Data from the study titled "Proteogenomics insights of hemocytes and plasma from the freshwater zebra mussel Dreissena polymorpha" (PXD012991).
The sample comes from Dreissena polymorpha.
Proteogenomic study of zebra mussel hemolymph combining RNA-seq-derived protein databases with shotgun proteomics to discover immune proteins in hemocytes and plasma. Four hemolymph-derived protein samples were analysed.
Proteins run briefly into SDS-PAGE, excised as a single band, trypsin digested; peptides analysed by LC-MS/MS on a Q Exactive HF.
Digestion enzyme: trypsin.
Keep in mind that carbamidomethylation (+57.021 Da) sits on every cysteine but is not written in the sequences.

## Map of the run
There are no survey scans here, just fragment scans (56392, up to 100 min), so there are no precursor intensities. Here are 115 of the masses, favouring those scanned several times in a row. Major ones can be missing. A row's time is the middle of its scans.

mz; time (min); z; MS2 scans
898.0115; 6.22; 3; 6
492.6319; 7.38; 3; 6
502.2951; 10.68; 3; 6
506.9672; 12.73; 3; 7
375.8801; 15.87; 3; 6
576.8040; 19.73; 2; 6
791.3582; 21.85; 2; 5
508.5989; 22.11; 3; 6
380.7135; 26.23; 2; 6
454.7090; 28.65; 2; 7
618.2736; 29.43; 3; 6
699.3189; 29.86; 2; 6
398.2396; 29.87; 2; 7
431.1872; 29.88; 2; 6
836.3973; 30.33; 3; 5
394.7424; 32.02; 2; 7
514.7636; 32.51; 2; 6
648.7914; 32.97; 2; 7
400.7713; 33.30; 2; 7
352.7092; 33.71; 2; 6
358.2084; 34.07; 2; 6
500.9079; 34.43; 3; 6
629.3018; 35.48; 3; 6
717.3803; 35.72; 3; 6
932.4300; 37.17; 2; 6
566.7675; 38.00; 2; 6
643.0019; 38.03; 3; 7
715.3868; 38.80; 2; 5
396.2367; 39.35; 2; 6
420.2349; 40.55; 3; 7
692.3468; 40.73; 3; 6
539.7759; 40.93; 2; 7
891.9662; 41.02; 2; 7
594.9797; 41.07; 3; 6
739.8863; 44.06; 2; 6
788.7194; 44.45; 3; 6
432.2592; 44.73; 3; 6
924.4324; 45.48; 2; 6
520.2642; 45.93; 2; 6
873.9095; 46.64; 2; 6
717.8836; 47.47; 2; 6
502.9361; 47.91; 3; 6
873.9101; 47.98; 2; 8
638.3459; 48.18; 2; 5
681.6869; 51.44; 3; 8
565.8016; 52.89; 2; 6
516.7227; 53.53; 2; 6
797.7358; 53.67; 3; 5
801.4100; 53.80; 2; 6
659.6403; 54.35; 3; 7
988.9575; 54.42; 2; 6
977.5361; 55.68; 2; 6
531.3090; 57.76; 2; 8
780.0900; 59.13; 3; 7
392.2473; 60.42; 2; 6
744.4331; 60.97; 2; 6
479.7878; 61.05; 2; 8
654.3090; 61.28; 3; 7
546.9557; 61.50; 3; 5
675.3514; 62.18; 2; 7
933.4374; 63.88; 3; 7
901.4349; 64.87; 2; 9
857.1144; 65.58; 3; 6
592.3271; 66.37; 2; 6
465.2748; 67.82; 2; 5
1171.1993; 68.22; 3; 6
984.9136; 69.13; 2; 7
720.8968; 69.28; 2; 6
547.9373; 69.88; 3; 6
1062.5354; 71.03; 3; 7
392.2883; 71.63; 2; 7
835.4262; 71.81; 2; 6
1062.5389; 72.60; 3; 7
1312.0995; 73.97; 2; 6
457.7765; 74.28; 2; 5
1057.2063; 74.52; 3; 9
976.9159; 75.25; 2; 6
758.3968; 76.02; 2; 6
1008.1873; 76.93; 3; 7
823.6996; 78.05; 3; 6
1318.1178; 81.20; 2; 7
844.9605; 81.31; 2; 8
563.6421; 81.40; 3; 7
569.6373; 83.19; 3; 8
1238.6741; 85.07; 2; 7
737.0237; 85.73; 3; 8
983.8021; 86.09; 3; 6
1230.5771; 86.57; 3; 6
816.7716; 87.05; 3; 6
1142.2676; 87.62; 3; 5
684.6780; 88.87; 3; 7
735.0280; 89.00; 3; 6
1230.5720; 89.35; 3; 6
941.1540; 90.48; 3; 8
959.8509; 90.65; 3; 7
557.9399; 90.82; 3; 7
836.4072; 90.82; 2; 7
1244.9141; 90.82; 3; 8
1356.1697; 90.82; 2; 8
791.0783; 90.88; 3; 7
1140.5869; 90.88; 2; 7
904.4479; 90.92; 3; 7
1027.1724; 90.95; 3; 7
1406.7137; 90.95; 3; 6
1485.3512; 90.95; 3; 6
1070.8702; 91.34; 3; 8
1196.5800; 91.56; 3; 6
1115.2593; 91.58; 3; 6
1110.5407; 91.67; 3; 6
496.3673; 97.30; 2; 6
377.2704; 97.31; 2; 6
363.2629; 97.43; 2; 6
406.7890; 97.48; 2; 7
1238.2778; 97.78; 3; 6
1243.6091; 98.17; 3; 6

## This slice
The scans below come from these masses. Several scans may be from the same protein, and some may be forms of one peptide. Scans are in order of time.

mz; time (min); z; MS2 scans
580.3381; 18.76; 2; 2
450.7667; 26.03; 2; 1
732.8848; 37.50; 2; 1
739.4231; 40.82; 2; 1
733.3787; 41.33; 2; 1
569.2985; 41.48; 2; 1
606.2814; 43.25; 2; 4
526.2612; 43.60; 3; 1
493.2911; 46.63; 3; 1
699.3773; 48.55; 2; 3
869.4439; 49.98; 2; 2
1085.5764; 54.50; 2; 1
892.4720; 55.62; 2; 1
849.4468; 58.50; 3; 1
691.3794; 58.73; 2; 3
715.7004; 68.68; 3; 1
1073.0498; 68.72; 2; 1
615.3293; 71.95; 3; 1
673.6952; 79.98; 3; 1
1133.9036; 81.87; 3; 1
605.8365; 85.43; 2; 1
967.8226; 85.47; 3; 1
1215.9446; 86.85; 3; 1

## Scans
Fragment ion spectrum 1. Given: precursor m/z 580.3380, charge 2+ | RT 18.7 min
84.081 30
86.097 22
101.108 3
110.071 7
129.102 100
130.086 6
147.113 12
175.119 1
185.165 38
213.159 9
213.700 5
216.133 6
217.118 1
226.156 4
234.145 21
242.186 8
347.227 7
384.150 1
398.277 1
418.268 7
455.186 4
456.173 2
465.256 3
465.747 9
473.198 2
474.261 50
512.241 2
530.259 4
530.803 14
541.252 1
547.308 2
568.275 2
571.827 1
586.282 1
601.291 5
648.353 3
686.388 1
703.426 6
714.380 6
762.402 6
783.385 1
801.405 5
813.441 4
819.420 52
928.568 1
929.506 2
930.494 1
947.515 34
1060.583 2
Ions assigned:
| m/z | ion |
|---|---|
| 129.102 | y(1)-H2O |
| 819.420 | y(8) |
| 474.261 | y(9)++ |
| 185.165 | a(2) |
| 947.515 | y(9) |
| 84.081 | Imm-K-NH3 |
| 86.097 | Imm-L/I |
| 234.145 | y(2) |
| 530.803 | y(10)++ |
| 147.113 | y(1) |
| 465.747 | y(9)-NH3++ |
| 213.159 | b(2) |
| 242.186 | LK internal |
| 418.268 | y(4) |
| 347.227 | y(3) |
| 762.402 | y(7) |
| 216.133 | y(2)-H2O |
| 130.086 | y(1)-NH3 |
| 801.405 | y(8)-H2O |
| 813.441 | b(8) |
| 648.353 | y(6) |
| 101.108 | Imm-K |
| 465.256 | y(9)-H2O++ |
| 929.506 | y(9)-H2O |
| 547.308 | y(5) |
| 398.277 | b(4) |
| 217.118 | y(2)-NH3 |
| 571.827 | precursor-NH3++ |
| 930.494 | y(9)-NH3 |
ID: VLKGNTEALSK
Conf.: 99%
Lower-ranked matches: none

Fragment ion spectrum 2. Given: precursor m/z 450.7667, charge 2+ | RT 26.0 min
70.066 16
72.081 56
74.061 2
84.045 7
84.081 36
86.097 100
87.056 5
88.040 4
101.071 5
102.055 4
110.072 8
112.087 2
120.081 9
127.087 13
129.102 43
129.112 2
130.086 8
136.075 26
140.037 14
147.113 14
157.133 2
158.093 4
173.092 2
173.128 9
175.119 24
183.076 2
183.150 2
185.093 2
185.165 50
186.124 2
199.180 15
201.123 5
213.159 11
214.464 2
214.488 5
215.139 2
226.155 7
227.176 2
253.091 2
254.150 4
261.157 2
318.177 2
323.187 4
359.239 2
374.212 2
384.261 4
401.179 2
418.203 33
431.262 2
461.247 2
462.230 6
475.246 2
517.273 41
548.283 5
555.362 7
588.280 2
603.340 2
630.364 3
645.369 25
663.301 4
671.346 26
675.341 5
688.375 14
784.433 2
Ions assigned:
| m/z | ion |
|---|---|
| 86.097 | Imm-L/I |
| 72.081 | Imm-V |
| 185.165 | a(2) |
| 517.273 | y(5) |
| 418.203 | y(4) |
| 671.346 | y(6)-NH3 |
| 175.119 | y(1) |
| 688.375 | y(6) |
| 213.159 | b(2) |
| 84.045 | Imm-E-H2O |
| 102.055 | Imm-E |
| 158.093 | y(1)-NH3 |
| 384.261 | b(3) |
| 401.179 | y(4)-NH3 |
| 784.433 | y(7)-NH3 |
| 129.112 | Imm-R |
| 112.087 | Imm-R-NH3 |
ID: VIK(carb)VGGER
Conf.: 90%
Lower-ranked matches: none

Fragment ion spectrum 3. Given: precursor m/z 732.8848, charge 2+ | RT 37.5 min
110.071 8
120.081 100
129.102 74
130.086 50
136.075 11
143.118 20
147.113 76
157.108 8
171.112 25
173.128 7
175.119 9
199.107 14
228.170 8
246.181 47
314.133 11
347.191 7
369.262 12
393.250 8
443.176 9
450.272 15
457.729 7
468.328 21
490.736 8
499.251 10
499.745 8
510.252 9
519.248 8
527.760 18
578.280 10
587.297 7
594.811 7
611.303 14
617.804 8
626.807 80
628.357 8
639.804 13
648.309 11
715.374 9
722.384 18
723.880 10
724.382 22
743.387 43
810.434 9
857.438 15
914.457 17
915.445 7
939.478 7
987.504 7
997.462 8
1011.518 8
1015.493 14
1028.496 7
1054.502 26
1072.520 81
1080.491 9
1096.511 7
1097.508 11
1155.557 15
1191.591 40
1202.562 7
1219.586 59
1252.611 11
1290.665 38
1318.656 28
Ions assigned:
| m/z | ion |
|---|---|
| 120.081 | Imm-F |
| 1072.520 | b(10) |
| 147.113 | y(1) |
| 129.102 | y(1)-H2O |
| 1219.586 | b(11) |
| 130.086 | y(1)-NH3 |
| 246.181 | y(2) |
| 743.387 | b(6) |
| 1191.591 | y(11)-H2O |
| 1290.665 | y(12)-H2O |
| 1318.656 | b(12) |
| 1054.502 | b(10)-H2O |
| 468.328 | b(4) |
| 527.760 | b(10)-H2O++ |
| 722.384 | y(7) |
| 914.457 | b(8) |
| 450.272 | y(4) |
| 857.438 | b(7) |
| 1015.493 | b(9) |
| 369.262 | b(3) |
| 723.880 | precursor-H2O++ |
| 499.251 | b(9)-H2O++ |
| 393.250 | y(3) |
| 499.745 | b(9)-NH3++ |
| 228.170 | y(2)-H2O |
| 628.357 | b(5) |
| 1202.562 | b(11)-NH3 |
| 457.729 | b(8)++ |
| 987.504 | a(9) |
| 1096.511 | y(10) |
ID: RVIVCDNGTGFVK
Conf.: 99%
Lower-ranked matches: none

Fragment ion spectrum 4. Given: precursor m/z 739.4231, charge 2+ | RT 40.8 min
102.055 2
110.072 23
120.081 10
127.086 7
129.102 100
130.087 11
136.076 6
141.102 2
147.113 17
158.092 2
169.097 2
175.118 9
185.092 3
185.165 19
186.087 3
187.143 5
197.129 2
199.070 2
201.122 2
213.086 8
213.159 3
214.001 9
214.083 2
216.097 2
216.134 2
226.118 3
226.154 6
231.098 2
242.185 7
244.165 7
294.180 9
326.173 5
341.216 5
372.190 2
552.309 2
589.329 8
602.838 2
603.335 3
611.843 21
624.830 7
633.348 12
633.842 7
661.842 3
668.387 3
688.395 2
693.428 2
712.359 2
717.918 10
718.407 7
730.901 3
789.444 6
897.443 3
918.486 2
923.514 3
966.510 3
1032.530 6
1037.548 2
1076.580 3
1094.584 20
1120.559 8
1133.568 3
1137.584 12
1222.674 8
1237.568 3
Ions assigned: none made
ID: unidentified

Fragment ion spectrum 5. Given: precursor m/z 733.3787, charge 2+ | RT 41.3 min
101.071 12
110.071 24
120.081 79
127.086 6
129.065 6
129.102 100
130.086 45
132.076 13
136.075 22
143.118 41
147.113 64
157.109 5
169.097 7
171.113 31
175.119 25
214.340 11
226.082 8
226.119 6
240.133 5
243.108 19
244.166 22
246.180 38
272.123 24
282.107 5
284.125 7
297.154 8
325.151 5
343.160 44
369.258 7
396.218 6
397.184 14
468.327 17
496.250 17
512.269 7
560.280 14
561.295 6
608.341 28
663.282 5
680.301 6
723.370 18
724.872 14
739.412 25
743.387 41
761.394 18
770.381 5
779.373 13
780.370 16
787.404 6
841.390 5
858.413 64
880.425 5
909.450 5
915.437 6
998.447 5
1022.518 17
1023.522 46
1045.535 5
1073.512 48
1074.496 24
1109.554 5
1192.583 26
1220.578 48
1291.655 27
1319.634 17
Against scan 3, this peptide measures about 0.99 Da heavier. The peaks in common include that scan's b(3), b(4), b(6), y(1) and y(2). Shifted by that mass: that scan's b(7) to 858.413, b(8) to 915.437, b(10) to 1073.512, b(11) to 1220.578, b(12) to 1319.634.
Ions assigned:
| m/z | ion |
|---|---|
| 129.102 | y(1)-H2O |
| 120.081 | Imm-F |
| 147.113 | y(1) |
| 858.413 | b(7) |
| 1220.578 | b(11) |
| 1073.512 | b(10) |
| 130.086 | y(1)-NH3 |
| 743.387 | b(6) |
| 246.180 | y(2) |
| 608.341 | y(6) |
| 1291.655 | y(12)-H2O |
| 1192.583 | y(11)-H2O |
| 723.370 | y(7) |
| 1319.634 | b(12) |
| 468.327 | b(4) |
| 724.872 | precursor-NH3++ |
| 369.258 | b(3) |
| 915.437 | b(8) |
| 841.390 | b(7)-NH3 |
ID: RVIVCDN(deam)GTGFVK
Conf.: 99%
Lower-ranked matches: none

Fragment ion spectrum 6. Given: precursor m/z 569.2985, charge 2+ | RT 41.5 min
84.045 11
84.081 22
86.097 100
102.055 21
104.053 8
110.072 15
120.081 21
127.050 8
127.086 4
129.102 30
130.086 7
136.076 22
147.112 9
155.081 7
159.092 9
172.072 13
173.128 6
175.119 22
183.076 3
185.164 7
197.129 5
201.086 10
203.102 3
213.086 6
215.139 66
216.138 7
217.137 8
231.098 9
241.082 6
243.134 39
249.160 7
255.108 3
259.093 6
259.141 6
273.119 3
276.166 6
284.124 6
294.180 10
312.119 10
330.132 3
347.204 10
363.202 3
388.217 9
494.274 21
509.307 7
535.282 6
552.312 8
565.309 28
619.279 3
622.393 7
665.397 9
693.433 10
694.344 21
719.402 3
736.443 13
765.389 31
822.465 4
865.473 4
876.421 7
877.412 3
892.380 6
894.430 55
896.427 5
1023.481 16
Ions assigned:
| m/z | ion |
|---|---|
| 86.097 | Imm-L/I |
| 129.102 | y(1)-H2O |
| 84.081 | Imm-K-NH3 |
| 102.055 | Imm-E |
| 120.081 | Imm-F |
| 172.072 | b(2) |
| 84.045 | Imm-E-H2O |
| 294.180 | y(2) |
| 147.112 | y(1) |
| 665.397 | y(5) |
| 552.312 | y(4) |
| 130.086 | y(1)-NH3 |
| 535.282 | y(4)-NH3 |
| 865.473 | y(7) |
| 255.108 | b(3)-H2O |
| 719.402 | y(6)-NH3 |
| 273.119 | b(3) |
ID: GNTEALSK(carb)FK
Conf.: 75%
Lower-ranked matches: none

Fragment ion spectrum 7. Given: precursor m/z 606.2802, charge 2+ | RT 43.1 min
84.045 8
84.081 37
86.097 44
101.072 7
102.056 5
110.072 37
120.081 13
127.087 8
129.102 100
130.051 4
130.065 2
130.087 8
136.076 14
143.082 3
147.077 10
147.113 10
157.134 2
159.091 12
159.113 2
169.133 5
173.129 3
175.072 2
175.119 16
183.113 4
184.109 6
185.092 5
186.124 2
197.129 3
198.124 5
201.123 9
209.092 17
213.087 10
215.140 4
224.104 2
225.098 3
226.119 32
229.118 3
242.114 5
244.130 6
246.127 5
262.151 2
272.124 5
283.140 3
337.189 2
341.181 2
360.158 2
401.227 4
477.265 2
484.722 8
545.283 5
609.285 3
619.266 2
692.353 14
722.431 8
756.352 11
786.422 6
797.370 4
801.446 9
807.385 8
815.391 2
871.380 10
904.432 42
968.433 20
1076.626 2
Ions assigned:
| m/z | ion |
|---|---|
| 904.432 | y(7)-CH4SO |
| 84.081 | Imm-K-NH3 |
| 226.119 | b(2)-H2O |
| 968.433 | y(7) |
| 175.119 | y(1) |
| 692.353 | y(5)-CH4SO |
| 120.081 | Imm-F |
| 159.091 | Imm-W |
| 756.352 | y(5) |
| 871.380 | y(6) |
| 484.722 | y(7)++ |
| 807.385 | y(6)-CH4SO |
| 244.130 | b(2) |
| 545.283 | y(4)-CH4SO |
| 609.285 | y(4) |
| 360.158 | PDF internal |
| 341.181 | b(3) |
ID: DKPDFWM(ox)TR
Conf.: 98%
Lower-ranked matches: none

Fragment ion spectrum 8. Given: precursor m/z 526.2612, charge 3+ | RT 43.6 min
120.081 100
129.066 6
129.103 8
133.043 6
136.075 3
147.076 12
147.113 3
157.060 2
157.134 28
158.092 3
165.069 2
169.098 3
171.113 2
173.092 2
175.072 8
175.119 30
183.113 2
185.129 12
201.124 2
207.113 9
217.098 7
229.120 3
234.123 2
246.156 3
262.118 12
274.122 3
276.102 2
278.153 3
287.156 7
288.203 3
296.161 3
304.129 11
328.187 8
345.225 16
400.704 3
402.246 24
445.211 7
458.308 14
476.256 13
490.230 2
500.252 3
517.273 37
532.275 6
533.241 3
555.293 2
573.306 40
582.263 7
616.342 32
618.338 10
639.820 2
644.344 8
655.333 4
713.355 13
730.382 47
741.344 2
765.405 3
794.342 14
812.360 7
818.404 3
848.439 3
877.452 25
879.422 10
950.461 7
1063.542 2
Ions assigned: none made
ID: unidentified
Seems to contain ions of: M(ox)QKEITALAPPTMK, 3+, precursor 525.61. Ions: y(1) 147.113, b(2) 276.102, y(2) 278.153, y(4) 476.256, b(4) 533.241, y(5) 573.306, y(6) 644.344, b(7) 818.404

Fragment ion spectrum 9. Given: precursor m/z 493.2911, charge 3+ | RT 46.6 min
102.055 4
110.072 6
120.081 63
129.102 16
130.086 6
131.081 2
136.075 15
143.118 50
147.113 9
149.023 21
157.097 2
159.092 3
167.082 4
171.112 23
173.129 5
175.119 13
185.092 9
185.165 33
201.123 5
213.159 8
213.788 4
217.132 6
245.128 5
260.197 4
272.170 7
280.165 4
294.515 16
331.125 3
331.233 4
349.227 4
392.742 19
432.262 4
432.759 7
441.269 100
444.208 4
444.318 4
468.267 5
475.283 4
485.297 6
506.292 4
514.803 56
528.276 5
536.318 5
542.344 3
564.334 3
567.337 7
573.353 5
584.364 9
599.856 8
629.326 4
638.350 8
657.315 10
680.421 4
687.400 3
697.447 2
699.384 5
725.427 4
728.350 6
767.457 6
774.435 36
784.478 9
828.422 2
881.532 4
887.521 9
Ions assigned: none made
ID: no peptide assigned

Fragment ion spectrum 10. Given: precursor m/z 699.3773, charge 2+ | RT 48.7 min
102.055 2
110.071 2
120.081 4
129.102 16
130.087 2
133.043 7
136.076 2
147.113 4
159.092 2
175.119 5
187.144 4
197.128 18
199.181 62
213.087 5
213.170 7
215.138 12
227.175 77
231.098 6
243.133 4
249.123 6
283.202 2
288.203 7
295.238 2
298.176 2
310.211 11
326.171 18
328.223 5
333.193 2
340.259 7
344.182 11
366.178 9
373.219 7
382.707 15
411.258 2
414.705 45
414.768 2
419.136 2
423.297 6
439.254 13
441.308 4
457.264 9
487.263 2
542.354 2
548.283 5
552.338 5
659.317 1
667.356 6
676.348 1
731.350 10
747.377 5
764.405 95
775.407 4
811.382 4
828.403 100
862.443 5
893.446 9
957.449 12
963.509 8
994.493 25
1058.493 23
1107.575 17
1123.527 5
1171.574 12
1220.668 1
Ions assigned:
| m/z | ion |
|---|---|
| 828.403 | y(7) |
| 764.405 | y(7)-CH4SO |
| 227.175 | b(2) |
| 199.181 | a(2) |
| 414.705 | y(7)++ |
| 994.493 | y(9)-CH4SO |
| 1058.493 | y(9) |
| 326.171 | LTE-H2O internal |
| 197.128 | LT-H2O internal |
| 1107.575 | y(10)-CH4SO |
| 382.707 | y(7)-CH4SO++ |
| 1171.574 | y(10) |
| 215.138 | LT internal |
| 957.449 | y(8) |
| 344.182 | LTE internal |
| 310.211 | LLT-H2O internal |
| 731.350 | y(6) |
| 893.446 | y(8)-CH4SO |
| 366.178 | y(6)++ |
| 457.264 | LLTE internal |
| 340.259 | b(3) |
| 373.219 | y(3) |
| 231.098 | TE internal |
| 423.297 | b(4)-H2O |
| 667.356 | y(6)-CH4SO |
| 175.119 | y(1) |
| 328.223 | LLT internal |
| 552.338 | b(5)-H2O |
| 213.087 | TE-H2O internal |
| 811.382 | y(7)-NH3 |
| 187.144 | LT-CO internal |
| 441.308 | b(4) |
| 102.055 | Imm-E |
| 487.263 | y(4) |
| 1220.668 | y(11)-CH4SO |
ID: ILLTEPPM(ox)NPTR
Conf.: 99%
Lower-ranked matches: none

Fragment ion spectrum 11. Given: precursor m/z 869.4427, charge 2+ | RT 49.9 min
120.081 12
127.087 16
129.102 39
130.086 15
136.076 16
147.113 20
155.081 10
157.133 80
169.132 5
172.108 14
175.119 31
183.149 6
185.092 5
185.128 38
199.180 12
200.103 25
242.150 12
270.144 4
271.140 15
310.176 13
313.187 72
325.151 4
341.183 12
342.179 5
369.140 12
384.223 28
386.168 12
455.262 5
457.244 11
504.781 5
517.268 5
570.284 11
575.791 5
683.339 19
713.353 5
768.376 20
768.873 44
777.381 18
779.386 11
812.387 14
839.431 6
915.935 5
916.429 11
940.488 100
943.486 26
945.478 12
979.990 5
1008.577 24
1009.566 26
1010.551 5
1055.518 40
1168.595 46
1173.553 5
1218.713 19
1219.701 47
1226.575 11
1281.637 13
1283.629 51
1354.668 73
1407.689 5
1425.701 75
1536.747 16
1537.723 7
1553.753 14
Ions assigned:
| m/z | ion |
|---|---|
| 940.488 | y(7) |
| 157.133 | a(2) |
| 1425.701 | y(12) |
| 1354.668 | y(11) |
| 313.187 | b(3) |
| 1283.629 | y(10) |
| 1168.595 | y(9) |
| 768.873 | y(13)-NH3++ |
| 1055.518 | y(8) |
| 129.102 | y(1)-H2O |
| 185.128 | b(2) |
| 384.223 | b(4) |
| 200.103 | QA internal |
| 768.376 | y(13)-H2O++ |
| 147.113 | y(1) |
| 683.339 | y(5) |
| 777.381 | y(13)++ |
| 136.076 | Imm-Y |
| 1536.747 | y(13)-NH3 |
| 130.086 | y(1)-NH3 |
| 271.140 | QAA internal |
| 1553.753 | y(13) |
| 172.108 | QA-CO internal |
| 310.176 | y(2) |
| 1281.637 | b(12) |
| 120.081 | Imm-F |
| 242.150 | IQ internal |
| 386.168 | QAAD internal |
| 570.284 | b(6) |
| 457.244 | y(3) |
| 839.431 | y(6) |
| 575.791 | y(9)-H2O++ |
| 1407.689 | y(12)-H2O |
| 713.353 | y(12)++ |
| 455.262 | b(5) |
ID: AIQAADIDTRPEFYK
Conf.: 99%
Lower-ranked matches: none

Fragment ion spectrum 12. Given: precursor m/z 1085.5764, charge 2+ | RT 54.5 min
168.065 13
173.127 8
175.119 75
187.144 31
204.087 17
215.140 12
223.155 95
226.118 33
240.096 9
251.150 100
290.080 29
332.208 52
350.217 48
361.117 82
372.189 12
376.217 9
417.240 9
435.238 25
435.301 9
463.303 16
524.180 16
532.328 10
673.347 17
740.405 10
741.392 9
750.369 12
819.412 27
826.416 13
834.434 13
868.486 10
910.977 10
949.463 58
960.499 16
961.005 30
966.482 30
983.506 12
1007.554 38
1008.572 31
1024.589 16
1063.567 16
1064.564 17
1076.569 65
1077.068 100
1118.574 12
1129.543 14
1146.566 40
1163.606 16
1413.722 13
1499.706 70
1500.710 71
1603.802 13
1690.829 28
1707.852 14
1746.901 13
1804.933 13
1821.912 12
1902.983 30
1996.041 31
Ions assigned:
| m/z | ion |
|---|---|
| 1077.068 | precursor-NH3++ |
| 251.150 | b(2) |
| 223.155 | a(2) |
| 175.119 | y(1) |
| 1076.569 | precursor-H2O++ |
| 332.208 | b(3)-H2O |
| 350.217 | b(3) |
| 1146.566 | b(11) |
| 1007.554 | y(9)-NH3 |
| 1996.041 | b(19) |
| 1902.983 | y(18)-NH3 |
| 961.005 | y(18)++ isotope |
| 1690.829 | y(16)-NH3 |
| 1024.589 | y(9) |
| 463.303 | b(4) |
| 960.499 | y(18)++ |
| 1707.852 | y(16) |
| 1603.802 | y(15)-NH3 |
| 1413.722 | b(14) |
| 834.434 | b(9)-H2O |
| 983.506 | b(10) |
| 1118.574 | a(11) |
| 910.977 | y(17)++ |
| 740.405 | y(6)-NH3 |
| 532.328 | b(5)-H2O |
| 417.240 | y(3) |
ID: HIVLSGGSTMYPGLPSRLER
Conf.: 90%
Lower-ranked matches: none

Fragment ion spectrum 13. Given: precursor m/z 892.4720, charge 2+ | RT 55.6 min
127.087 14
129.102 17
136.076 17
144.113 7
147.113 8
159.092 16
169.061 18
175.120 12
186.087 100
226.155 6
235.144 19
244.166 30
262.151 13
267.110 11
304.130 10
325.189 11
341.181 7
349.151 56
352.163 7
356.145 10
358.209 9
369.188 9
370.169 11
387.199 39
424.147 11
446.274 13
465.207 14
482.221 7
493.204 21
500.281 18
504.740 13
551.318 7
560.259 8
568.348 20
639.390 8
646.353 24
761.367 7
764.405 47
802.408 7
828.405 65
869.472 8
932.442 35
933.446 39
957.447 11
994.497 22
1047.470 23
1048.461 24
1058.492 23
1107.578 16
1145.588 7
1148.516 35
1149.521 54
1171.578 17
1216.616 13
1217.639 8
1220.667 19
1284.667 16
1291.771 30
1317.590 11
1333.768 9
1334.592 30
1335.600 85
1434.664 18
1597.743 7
Against scan 10, this peptide measures about 386.19 Da heavier. Recurring here: that scan's y(1), y(7), y(8), y(9) and y(10).
Ions assigned:
| m/z | ion |
|---|---|
| 828.405 | y(7) |
| 764.405 | y(7)-CH4SO |
| 387.199 | b(3) |
| 1058.492 | y(9) |
| 994.497 | y(9)-CH4SO |
| 1220.667 | y(11)-CH4SO |
| 500.281 | b(4) |
| 1171.578 | y(10) |
| 1107.578 | y(10)-CH4SO |
| 1284.667 | y(11) |
| 175.120 | y(1) |
| 957.447 | y(8) |
| 370.169 | b(3)-NH3 |
| 369.188 | b(3)-H2O |
ID: NTK(carb)ILLTEPPM(ox)NPTR
Conf.: 90%
Lower-ranked matches: none

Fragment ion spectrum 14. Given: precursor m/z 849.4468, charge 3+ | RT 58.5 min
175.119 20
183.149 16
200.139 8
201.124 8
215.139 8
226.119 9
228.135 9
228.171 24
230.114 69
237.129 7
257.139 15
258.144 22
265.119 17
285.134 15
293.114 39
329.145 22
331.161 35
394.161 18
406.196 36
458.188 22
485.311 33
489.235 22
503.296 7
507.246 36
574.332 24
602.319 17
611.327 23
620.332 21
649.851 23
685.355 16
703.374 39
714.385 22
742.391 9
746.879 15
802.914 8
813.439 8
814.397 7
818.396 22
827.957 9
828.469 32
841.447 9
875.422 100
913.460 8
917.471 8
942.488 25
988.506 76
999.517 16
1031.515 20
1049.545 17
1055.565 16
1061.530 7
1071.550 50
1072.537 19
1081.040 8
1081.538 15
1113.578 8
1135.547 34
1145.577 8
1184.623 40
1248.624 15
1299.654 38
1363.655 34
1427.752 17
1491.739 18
Ions assigned:
| m/z | ion |
|---|---|
| 875.422 | y(8) |
| 988.506 | y(9) |
| 1071.550 | y(10)-CH4SO |
| 1184.623 | y(11)-CH4SO |
| 703.374 | y(6) |
| 1299.654 | y(12)-CH4SO |
| 1135.547 | y(10) |
| 1363.655 | y(12) |
| 485.311 | b(5) |
| 942.488 | b(9) |
| 228.171 | VK internal |
| 574.332 | y(5) |
| 649.851 | b(12)++ |
| 489.235 | DIM(ox)I internal |
| 329.145 | VND internal |
| 458.188 | NDVE internal |
| 714.385 | b(7) |
| 818.396 | y(7) |
| 258.144 | b(3) |
| 175.119 | y(1) |
| 1031.515 | y(18)++ |
| 1072.537 | y(19)-NH3++ |
| 1491.739 | y(13) |
| 1427.752 | y(13)-CH4SO |
| 685.355 | y(6)-H2O |
| 1055.565 | b(10) |
| 999.517 | y(18)-CH4SO++ |
| 1081.538 | y(19)++ isotope |
| 1248.624 | y(11) |
| 813.439 | b(8) |
| 913.460 | b(17)-H2O++ |
| 1081.040 | y(19)++ |
| 802.914 | y(14)++ |
| 503.296 | y(4) |
ID: SAVKVNDVEIKDIM(ox)IGDEASQLR
Conf.: 99%
Lower-ranked matches: none

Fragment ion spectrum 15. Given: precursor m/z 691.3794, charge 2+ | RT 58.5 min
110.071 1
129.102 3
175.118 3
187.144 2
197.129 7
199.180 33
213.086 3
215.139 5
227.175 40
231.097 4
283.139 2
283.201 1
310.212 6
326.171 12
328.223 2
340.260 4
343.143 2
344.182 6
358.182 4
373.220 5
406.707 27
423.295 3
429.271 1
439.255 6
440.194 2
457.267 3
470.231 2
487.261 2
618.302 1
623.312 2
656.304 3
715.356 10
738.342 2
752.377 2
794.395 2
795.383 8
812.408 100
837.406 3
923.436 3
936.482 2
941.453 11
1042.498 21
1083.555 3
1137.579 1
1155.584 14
Compared with scan 10, the neutral mass is about 16.00 Da lighter. Recurring here: that scan's b(2), b(3), y(1), y(3) and y(4). Moved by the same mass, divided by the ion's charge: scan 10's y(6) to 715.356, y(6)++ to 358.182, y(7) to 812.408, y(7)++ to 406.707, y(8) to 941.453.
Ions assigned:
| m/z | ion |
|---|---|
| 812.408 | y(7) |
| 227.175 | b(2) |
| 199.180 | a(2) |
| 406.707 | y(7)++ |
| 1042.498 | y(9) |
| 1155.584 | y(10) |
| 326.171 | LTE-H2O internal |
| 941.453 | y(8) |
| 715.356 | y(6) |
| 795.383 | y(7)-NH3 |
| 197.129 | LT-H2O internal |
| 344.182 | LTE internal |
| 310.212 | LLT-H2O internal |
| 373.220 | y(3) |
| 215.139 | LT internal |
| 231.097 | TE internal |
| 340.260 | b(3) |
| 358.182 | y(6)++ |
| 457.267 | LLTE internal |
| 175.118 | y(1) |
| 213.086 | TE-H2O internal |
| 423.295 | b(4)-H2O |
| 923.436 | y(8)-H2O |
| 328.223 | LLT internal |
| 487.261 | y(4) |
| 470.231 | y(4)-NH3 |
| 794.395 | y(7)-H2O |
| 187.144 | LT-CO internal |
| 343.143 | PMN internal |
| 440.194 | PPMN internal |
| 1137.579 | y(10)-H2O |
| 618.302 | y(5) |
ID: ILLTEPPMNPTR
Conf.: 99%
Lower-ranked matches: none

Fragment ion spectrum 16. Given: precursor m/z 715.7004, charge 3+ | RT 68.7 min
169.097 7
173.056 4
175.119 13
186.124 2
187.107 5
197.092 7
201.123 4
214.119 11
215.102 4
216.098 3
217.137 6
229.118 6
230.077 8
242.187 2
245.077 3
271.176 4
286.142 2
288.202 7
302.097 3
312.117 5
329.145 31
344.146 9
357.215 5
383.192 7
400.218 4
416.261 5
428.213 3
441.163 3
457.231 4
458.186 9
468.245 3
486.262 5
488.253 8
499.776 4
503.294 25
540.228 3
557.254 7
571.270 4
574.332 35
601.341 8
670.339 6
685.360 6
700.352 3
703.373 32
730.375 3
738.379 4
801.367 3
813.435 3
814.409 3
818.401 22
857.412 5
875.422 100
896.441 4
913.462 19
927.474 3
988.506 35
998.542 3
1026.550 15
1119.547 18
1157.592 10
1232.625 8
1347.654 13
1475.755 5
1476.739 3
Relative to scan 14, this peptide measures about 401.24 Da lighter. The peaks in common include scan 14's y(1), y(4), y(5), y(6), y(7), y(8) and y(9).
Ions assigned:
| m/z | ion |
|---|---|
| 875.422 | y(8) |
| 988.506 | y(9) |
| 574.332 | y(5) |
| 703.373 | y(6) |
| 329.145 | b(3) |
| 503.294 | y(4) |
| 818.401 | y(7) |
| 913.462 | b(8) |
| 1119.547 | y(10) |
| 1026.550 | b(9) |
| 1347.654 | y(12) |
| 175.119 | y(1) |
| 214.119 | b(2) |
| 1157.592 | b(10) |
| 344.146 | DVE internal |
| 458.186 | NDVE internal |
| 488.253 | KDIM internal |
| 1232.625 | y(11) |
| 230.077 | ND internal |
| 288.202 | y(2) |
| 197.092 | b(2)-NH3 |
| 557.254 | b(5) |
| 229.118 | VE internal |
| 670.339 | b(6) |
| 685.360 | y(6)-H2O |
| 357.215 | IKD internal |
| 187.107 | DV-CO internal |
| 416.261 | y(3) |
| 857.412 | y(8)-H2O |
| 486.262 | y(4)-NH3 |
| 312.117 | b(3)-NH3 |
| 1475.755 | y(13) |
| 215.102 | DV internal |
| 173.056 | GD internal |
| 400.218 | a(4) |
| 738.379 | y(13)++ |
| 457.231 | b(8)++ |
| 201.123 | VE-CO internal |
| 271.176 | y(2)-NH3 |
| 896.441 | b(8)-NH3 |
| 302.097 | GDE internal |
| 428.213 | b(4) |
| 216.098 | SQ internal |
| 245.077 | DE internal |
| 540.228 | b(5)-NH3 |
| 801.367 | y(7)-NH3 |
| 186.124 | a(2) |
| 286.142 | IGD internal |
| 242.187 | IK internal |
ID: VNDVEIKDIMIGDEASQLR
Conf.: 99%
Lower-ranked matches: none

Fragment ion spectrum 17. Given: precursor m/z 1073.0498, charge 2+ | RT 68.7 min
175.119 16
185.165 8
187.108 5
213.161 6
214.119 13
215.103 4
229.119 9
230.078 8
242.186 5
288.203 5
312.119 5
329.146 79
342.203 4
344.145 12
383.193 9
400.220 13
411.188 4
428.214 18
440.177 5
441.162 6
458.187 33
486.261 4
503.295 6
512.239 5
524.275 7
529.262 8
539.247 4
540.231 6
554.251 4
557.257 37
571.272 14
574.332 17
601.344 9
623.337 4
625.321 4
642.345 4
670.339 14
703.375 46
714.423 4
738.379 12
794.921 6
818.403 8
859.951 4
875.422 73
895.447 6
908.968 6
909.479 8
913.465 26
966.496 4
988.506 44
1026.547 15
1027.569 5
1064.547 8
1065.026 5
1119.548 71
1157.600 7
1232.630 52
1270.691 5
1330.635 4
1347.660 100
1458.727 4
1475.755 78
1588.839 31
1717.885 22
Same neutral mass as scan 16, in a different charge state and at about the same time. The peaks in common include scan 16's y(7), y(8), y(9), y(10), y(11), y(12), y(13) and y(13)++.
Ions assigned:
| m/z | ion |
|---|---|
| 1347.660 | y(12) |
| 329.146 | b(3) |
| 1475.755 | y(13) |
| 875.422 | y(8) |
| 1119.548 | y(10) |
| 1232.630 | y(11) |
| 703.375 | y(6) |
| 988.506 | y(9) |
| 557.257 | b(5) |
| 458.187 | NDVE internal |
| 1588.839 | y(14) |
| 913.465 | b(8) |
| 1717.885 | y(15) |
| 428.214 | b(4) |
| 574.332 | y(5) |
| 175.119 | y(1) |
| 1026.547 | b(9) |
| 670.339 | b(6) |
| 400.220 | a(4) |
| 214.119 | b(2) |
| 738.379 | y(13)++ |
| 344.145 | DVE internal |
| 229.119 | VE internal |
| 818.403 | y(7) |
| 230.078 | ND internal |
| 529.262 | a(5) |
| 540.231 | b(5)-NH3 |
| 503.295 | y(4) |
| 895.447 | b(8)-H2O |
| 794.921 | y(14)++ |
| 312.119 | b(3)-NH3 |
| 242.186 | IK internal |
| 288.203 | y(2) |
| 187.108 | DV-CO internal |
| 342.203 | VEI internal |
| 539.247 | b(5)-H2O |
| 215.103 | DV internal |
| 966.496 | y(17)++ |
| 642.345 | a(6) |
| 1330.635 | y(12)-NH3 |
| 1458.727 | y(13)-NH3 |
| 411.188 | b(4)-NH3 |
ID: VNDVEIKDIMIGDEASQLR
Conf.: 99%
Lower-ranked matches: none

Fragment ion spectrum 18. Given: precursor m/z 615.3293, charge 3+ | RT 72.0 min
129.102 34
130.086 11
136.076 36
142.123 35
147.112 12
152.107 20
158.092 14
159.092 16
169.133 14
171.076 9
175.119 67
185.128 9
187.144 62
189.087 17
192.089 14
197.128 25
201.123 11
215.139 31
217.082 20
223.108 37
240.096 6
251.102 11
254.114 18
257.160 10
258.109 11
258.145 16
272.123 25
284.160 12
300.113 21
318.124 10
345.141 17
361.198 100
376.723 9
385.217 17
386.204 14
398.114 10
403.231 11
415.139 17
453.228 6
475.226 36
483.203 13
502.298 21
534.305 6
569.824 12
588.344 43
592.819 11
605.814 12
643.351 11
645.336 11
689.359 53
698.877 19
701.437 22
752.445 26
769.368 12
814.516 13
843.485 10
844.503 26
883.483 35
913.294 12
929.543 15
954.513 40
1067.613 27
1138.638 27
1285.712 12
Ions assigned:
| m/z | ion |
|---|---|
| 187.144 | a(2) |
| 954.513 | y(8) |
| 883.483 | y(7) |
| 129.102 | y(1)-H2O |
| 215.139 | b(2) |
| 1067.613 | y(9) |
| 1138.638 | y(10) |
| 752.445 | y(6) |
| 197.128 | b(2)-H2O |
| 502.298 | y(4) |
| 698.877 | y(12)-NH3++ |
| 345.141 | SEQ internal |
| 385.217 | y(3)-H2O |
| 258.145 | y(2)-NH3 |
| 386.204 | y(3)-NH3 |
| 147.112 | y(1) |
| 1285.712 | y(11) |
| 284.160 | b(3)-H2O |
| 569.824 | y(10)++ |
| 130.086 | y(1)-NH3 |
| 643.351 | y(11)++ |
| 403.231 | y(3) |
| 257.160 | y(2)-H2O |
| 376.723 | y(6)++ |
| 453.228 | LAMH internal |
| 534.305 | y(9)++ |
ID: LTSEQFALAMHLVQQK
Conf.: 99%
Lower-ranked matches: none

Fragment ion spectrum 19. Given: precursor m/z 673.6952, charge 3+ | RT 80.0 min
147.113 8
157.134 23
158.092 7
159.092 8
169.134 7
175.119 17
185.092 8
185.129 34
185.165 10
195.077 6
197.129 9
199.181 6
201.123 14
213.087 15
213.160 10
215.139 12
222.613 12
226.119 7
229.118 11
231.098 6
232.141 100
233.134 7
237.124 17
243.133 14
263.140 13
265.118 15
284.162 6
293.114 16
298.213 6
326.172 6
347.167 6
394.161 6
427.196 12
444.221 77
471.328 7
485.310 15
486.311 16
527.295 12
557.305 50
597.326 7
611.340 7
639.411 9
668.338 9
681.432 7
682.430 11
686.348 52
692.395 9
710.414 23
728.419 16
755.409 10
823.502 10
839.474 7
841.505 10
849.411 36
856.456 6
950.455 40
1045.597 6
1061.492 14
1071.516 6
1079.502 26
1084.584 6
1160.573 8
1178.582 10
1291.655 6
Ions assigned:
| m/z | ion |
|---|---|
| 232.141 | y(2) |
| 444.221 | y(4) |
| 686.348 | y(6) |
| 557.305 | y(5) |
| 950.455 | y(8) |
| 849.411 | y(7) |
| 185.129 | b(2) |
| 1079.502 | y(9) |
| 710.414 | b(7)-H2O |
| 157.134 | a(2) |
| 237.124 | TY-CO internal |
| 175.119 | y(1) |
| 728.419 | b(7) |
| 293.114 | YE internal |
| 265.118 | TY internal |
| 213.087 | PD internal |
| 243.133 | LE internal |
| 201.123 | TV internal |
| 1061.492 | y(9)-H2O |
| 215.139 | LE-CO internal |
| 427.196 | y(4)-NH3 |
| 222.613 | y(4)++ |
| 229.118 | VE internal |
| 185.165 | VL-CO internal |
| 213.160 | VL internal |
| 841.505 | b(8) |
| 668.338 | y(6)-H2O |
| 185.092 | PD-CO internal |
| 611.340 | b(6)-H2O |
| 158.092 | y(1)-NH3 |
| 298.213 | b(3) |
| 394.161 | ETY internal |
| 326.172 | LPD internal |
| 347.167 | y(3) |
| 231.098 | ET internal |
| 1291.655 | y(11) |
ID: LALETTVLVETYELPDGR
Conf.: 99%
Lower-ranked matches: none

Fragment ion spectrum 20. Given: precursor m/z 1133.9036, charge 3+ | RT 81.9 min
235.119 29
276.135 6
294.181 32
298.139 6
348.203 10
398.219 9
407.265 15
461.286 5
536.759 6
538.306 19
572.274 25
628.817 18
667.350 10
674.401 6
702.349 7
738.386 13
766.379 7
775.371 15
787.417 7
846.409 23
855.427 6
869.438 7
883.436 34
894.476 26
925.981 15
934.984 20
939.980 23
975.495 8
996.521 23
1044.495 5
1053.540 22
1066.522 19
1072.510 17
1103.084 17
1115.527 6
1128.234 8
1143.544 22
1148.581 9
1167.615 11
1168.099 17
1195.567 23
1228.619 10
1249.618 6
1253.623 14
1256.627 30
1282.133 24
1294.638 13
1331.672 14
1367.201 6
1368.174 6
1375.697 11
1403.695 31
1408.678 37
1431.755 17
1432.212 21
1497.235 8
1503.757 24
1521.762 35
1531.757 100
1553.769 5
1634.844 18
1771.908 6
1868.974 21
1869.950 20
Ions assigned:
| m/z | ion |
|---|---|
| 1531.757 | b(14) |
| 1408.678 | y(13) |
| 1521.762 | y(14) |
| 883.436 | b(16)++ |
| 294.181 | y(2) |
| 1403.695 | b(13) |
| 1256.627 | b(12) |
| 235.119 | PH internal |
| 894.476 | y(8) |
| 572.274 | b(11)++ |
| 1282.133 | b(24)++ |
| 1503.757 | y(14)-H2O |
| 939.980 | b(17)++ |
| 1195.567 | y(11) |
| 846.409 | b(8) |
| 996.521 | b(18)++ |
| 1143.544 | b(11) |
| 1053.540 | b(19)++ |
| 1868.974 | y(17) |
| 934.984 | y(17)++ |
| 1066.522 | y(10) |
| 538.306 | y(4) |
| 1634.844 | y(15) |
| 628.817 | b(12)++ |
| 1072.510 | b(10) |
| 1103.084 | b(20)++ |
| 407.265 | y(3) |
| 775.371 | b(7) |
| 925.981 | y(17)-H2O++ |
| 1253.623 | b(23)++ |
| 1331.672 | b(25)++ |
| 738.386 | y(6) |
| 1294.638 | y(12) |
| 1375.697 | a(13) |
| 348.203 | PHL internal |
| 667.350 | y(5) |
| 1497.235 | b(28)++ |
| 1128.234 | precursor-NH3+++ |
| 702.349 | b(13)++ |
| 766.379 | b(14)++ |
| 1771.908 | y(16) |
| 298.139 | EAP internal |
| 276.135 | FQ internal |
| 536.759 | b(10)++ |
| 674.401 | PHLINV internal |
| 461.286 | PHLI internal |
| 1553.769 | b(29)++ |
ID: VGGERFEAPEALFQPHLINVEGDGVAEMLFK
Conf.: 99%
Lower-ranked matches: none

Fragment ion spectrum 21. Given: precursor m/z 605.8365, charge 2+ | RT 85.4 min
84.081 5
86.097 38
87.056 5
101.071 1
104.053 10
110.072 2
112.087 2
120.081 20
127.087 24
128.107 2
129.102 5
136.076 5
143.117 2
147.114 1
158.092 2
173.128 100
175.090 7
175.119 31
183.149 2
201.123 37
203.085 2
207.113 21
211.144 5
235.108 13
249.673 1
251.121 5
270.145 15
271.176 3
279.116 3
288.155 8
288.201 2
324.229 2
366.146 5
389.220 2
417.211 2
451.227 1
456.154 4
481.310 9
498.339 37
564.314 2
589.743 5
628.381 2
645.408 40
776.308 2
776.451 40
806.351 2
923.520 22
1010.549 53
Ions assigned:
| m/z | ion |
|---|---|
| 173.128 | a(2) |
| 1010.549 | y(8) |
| 776.451 | y(6) |
| 645.408 | y(5) |
| 86.097 | Imm-L/I |
| 201.123 | b(2) |
| 498.339 | y(4) |
| 175.119 | y(1) |
| 923.520 | y(7) |
| 207.113 | SF-CO internal |
| 120.081 | Imm-F |
| 270.145 | b(3)-H2O |
| 235.108 | SF internal |
| 104.053 | Imm-M |
| 481.310 | y(4)-NH3 |
| 288.155 | b(3) |
| 211.144 | PL internal |
| 366.146 | SFM internal |
| 251.121 | FM-CO internal |
| 279.116 | FM internal |
| 271.176 | y(2)-NH3 |
| 112.087 | Imm-R-NH3 |
| 183.149 | PL-CO internal |
| 417.211 | b(4)-H2O |
| 324.229 | PLL internal |
| 628.381 | y(5)-NH3 |
| 158.092 | y(1)-NH3 |
| 288.201 | y(2) |
ID: SLSFMFPLLR
Conf.: 99%
Lower-ranked matches: none

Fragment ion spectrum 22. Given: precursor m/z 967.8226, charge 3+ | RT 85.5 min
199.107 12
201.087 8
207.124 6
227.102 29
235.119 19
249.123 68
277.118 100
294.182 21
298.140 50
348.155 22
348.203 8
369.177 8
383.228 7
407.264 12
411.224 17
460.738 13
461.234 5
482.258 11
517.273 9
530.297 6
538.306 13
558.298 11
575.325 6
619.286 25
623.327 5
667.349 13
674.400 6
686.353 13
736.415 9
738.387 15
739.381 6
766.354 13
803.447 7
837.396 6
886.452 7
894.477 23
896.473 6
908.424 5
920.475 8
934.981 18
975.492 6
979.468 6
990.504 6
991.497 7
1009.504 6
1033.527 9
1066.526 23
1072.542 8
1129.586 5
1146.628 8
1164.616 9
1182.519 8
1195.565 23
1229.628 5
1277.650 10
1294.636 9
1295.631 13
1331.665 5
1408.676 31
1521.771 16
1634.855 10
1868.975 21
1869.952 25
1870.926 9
Against scan 20, this peptide measures about 498.24 Da lighter. The peaks in common include that scan's y(10), y(11), y(12), y(13), y(14), y(15), y(17) and y(17)++.
Ions assigned:
| m/z | ion |
|---|---|
| 277.118 | b(2) |
| 249.123 | a(2) |
| 298.140 | EAP internal |
| 1408.676 | y(13) |
| 227.102 | PE internal |
| 894.477 | y(8) |
| 1195.565 | y(11) |
| 1066.526 | y(10) |
| 348.155 | b(3) |
| 1868.975 | y(17) |
| 294.182 | y(2) |
| 235.119 | PH internal |
| 934.981 | y(17)++ |
| 411.224 | PEAL internal |
| 1521.771 | y(14) |
| 738.387 | y(6) |
| 686.353 | PEALFQ internal |
| 667.349 | y(5) |
| 1295.631 | b(24)-H2O++ |
| 538.306 | y(4) |
| 199.107 | PE-CO internal |
| 407.264 | y(3) |
| 1634.855 | y(15) |
| 1277.650 | y(23)++ |
| 1164.616 | y(21)++ |
| 1294.636 | y(12) |
| 1072.542 | y(19)++ |
| 201.087 | EA internal |
| 369.177 | APEA internal |
| 348.203 | PHL internal |
| 886.452 | y(16)++ |
| 991.497 | y(9)-H2O |
| 990.504 | y(18)-NH3++ |
| 1009.504 | y(9) |
| 207.124 | PH-CO internal |
| 674.400 | PHLINV internal |
ID: FEAPEALFQPHLINVEGDGVAEMLFK
Conf.: 99%
Lower-ranked matches: none

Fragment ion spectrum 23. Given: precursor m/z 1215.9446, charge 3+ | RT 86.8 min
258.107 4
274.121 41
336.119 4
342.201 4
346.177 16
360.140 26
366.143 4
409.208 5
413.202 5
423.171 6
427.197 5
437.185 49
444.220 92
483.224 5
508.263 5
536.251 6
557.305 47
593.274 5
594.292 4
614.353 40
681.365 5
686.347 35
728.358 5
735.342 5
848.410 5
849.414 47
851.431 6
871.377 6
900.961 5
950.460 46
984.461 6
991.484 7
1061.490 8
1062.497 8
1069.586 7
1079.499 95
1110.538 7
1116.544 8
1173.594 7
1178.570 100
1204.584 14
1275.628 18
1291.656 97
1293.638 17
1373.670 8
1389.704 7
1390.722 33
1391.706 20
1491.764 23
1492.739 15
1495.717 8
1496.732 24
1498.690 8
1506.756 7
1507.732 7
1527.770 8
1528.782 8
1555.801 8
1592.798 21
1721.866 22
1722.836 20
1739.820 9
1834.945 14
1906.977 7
Ions assigned:
| m/z | ion |
|---|---|
| 1178.570 | y(10) |
| 1291.656 | y(11) |
| 1079.499 | y(9) |
| 444.220 | y(4) |
| 437.185 | b(3) |
| 849.414 | y(7) |
| 557.305 | y(5) |
| 950.460 | y(8) |
| 274.121 | b(2) |
| 686.347 | y(6) |
| 1390.722 | y(12) |
| 1491.764 | y(13) |
| 1721.866 | y(15) |
| 1834.945 | y(16) |
| 1739.820 | b(14) |
| 1062.497 | y(9)-H2O isotope |
| 1061.490 | y(9)-H2O |
| 1389.704 | b(24)-H2O++ |
| 536.251 | b(4) |
| 423.171 | CYV internal |
| 984.461 | b(8) |
| 508.263 | a(4) |
| 483.224 | YVGY internal |
| 427.197 | y(4)-NH3 |
| 593.274 | b(5) |
| 342.201 | LVE internal |
| 336.119 | GYD internal |
| 258.107 | EQ internal |
ID: LCYVGYDIEQEQKLALETTVLVETYELPDGR selected as M+1
Conf.: 98%
Lower-ranked matches: none

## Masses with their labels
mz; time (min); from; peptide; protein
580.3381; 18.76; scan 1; VLKGNTEALSK; Actin-related protein 2 (A0A9D3Z2V3)
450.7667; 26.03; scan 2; VIK(carb)VGGER; Actin-related protein 2 (A0A9D3Z2V3)
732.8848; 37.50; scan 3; RVIVCDNGTGFVK; Actin-related protein 2 (A0A9D3Z2V3)
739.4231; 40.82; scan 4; unknown; -
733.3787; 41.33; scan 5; RVIVCDN(deam)GTGFVK; Actin-related protein 2 (A0A9D3Z2V3)
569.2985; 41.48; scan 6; GNTEALSK(carb)FK (uncertain); Actin-related protein 2 (A0A9D3Z2V3), if the peptide is right
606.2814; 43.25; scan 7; DKPDFWM(ox)TR; Actin-related protein 2 (A0A9D3Z2V3)
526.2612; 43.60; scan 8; unknown; -
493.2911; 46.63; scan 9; unknown; -
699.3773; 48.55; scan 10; ILLTEPPM(ox)NPTR; Actin-related protein 2 (A0A9D3Z2V3)
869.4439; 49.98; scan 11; AIQAADIDTRPEFYK; Actin-related protein 2 (A0A9D3Z2V3)
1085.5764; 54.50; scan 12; HIVLSGGSTMYPGLPSRLER; Actin-related protein 2 (A0A9D3Z2V3)
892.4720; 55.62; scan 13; NTK(carb)ILLTEPPM(ox)NPTR; Actin-related protein 2 (A0A9D3Z2V3)
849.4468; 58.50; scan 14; SAVKVNDVEIKDIM(ox)IGDEASQLR; Actin-related protein 2 (A0A9D3Z2V3)
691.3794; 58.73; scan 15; ILLTEPPMNPTR; Actin-related protein 2 (A0A9D3Z2V3)
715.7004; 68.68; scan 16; VNDVEIKDIMIGDEASQLR; Actin-related protein 2 (A0A9D3Z2V3)
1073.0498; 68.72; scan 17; VNDVEIKDIMIGDEASQLR; Actin-related protein 2 (A0A9D3Z2V3)
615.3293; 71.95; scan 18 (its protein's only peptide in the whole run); LTSEQFALAMHLVQQK; Epidermal growth factor receptor substrate 15-like 1 (A0A9D4L0A7) (rests on one peptide)
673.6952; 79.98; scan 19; LALETTVLVETYELPDGR; Actin-related protein 2 (A0A9D3Z2V3)
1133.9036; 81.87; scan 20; VGGERFEAPEALFQPHLINVEGDGVAEMLFK; Actin-related protein 2 (A0A9D3Z2V3)
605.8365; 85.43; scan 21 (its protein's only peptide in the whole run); SLSFMFPLLR; MI domain-containing protein (A0A9D4S073) (rests on one peptide)
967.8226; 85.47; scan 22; FEAPEALFQPHLINVEGDGVAEMLFK; Actin-related protein 2 (A0A9D3Z2V3)
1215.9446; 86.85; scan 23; LCYVGYDIEQEQKLALETTVLVETYELPDGR selected as M+1; Actin-related protein 2 (A0A9D3Z2V3)

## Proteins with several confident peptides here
- Scans 1, 2, 3, 5, 7, 10, 11, 12, 13, 14, 15, 16, 17, 19, 20, 22 and 23: 14 peptides of Actin-related protein 2 (DPMN_071390, A0A9D3Z2V3). These scans cover residues 7-19, 43-65, 104-118, 220-319, 329-339 and 367-375 of its 394 residues. Scan 6 may belong here too.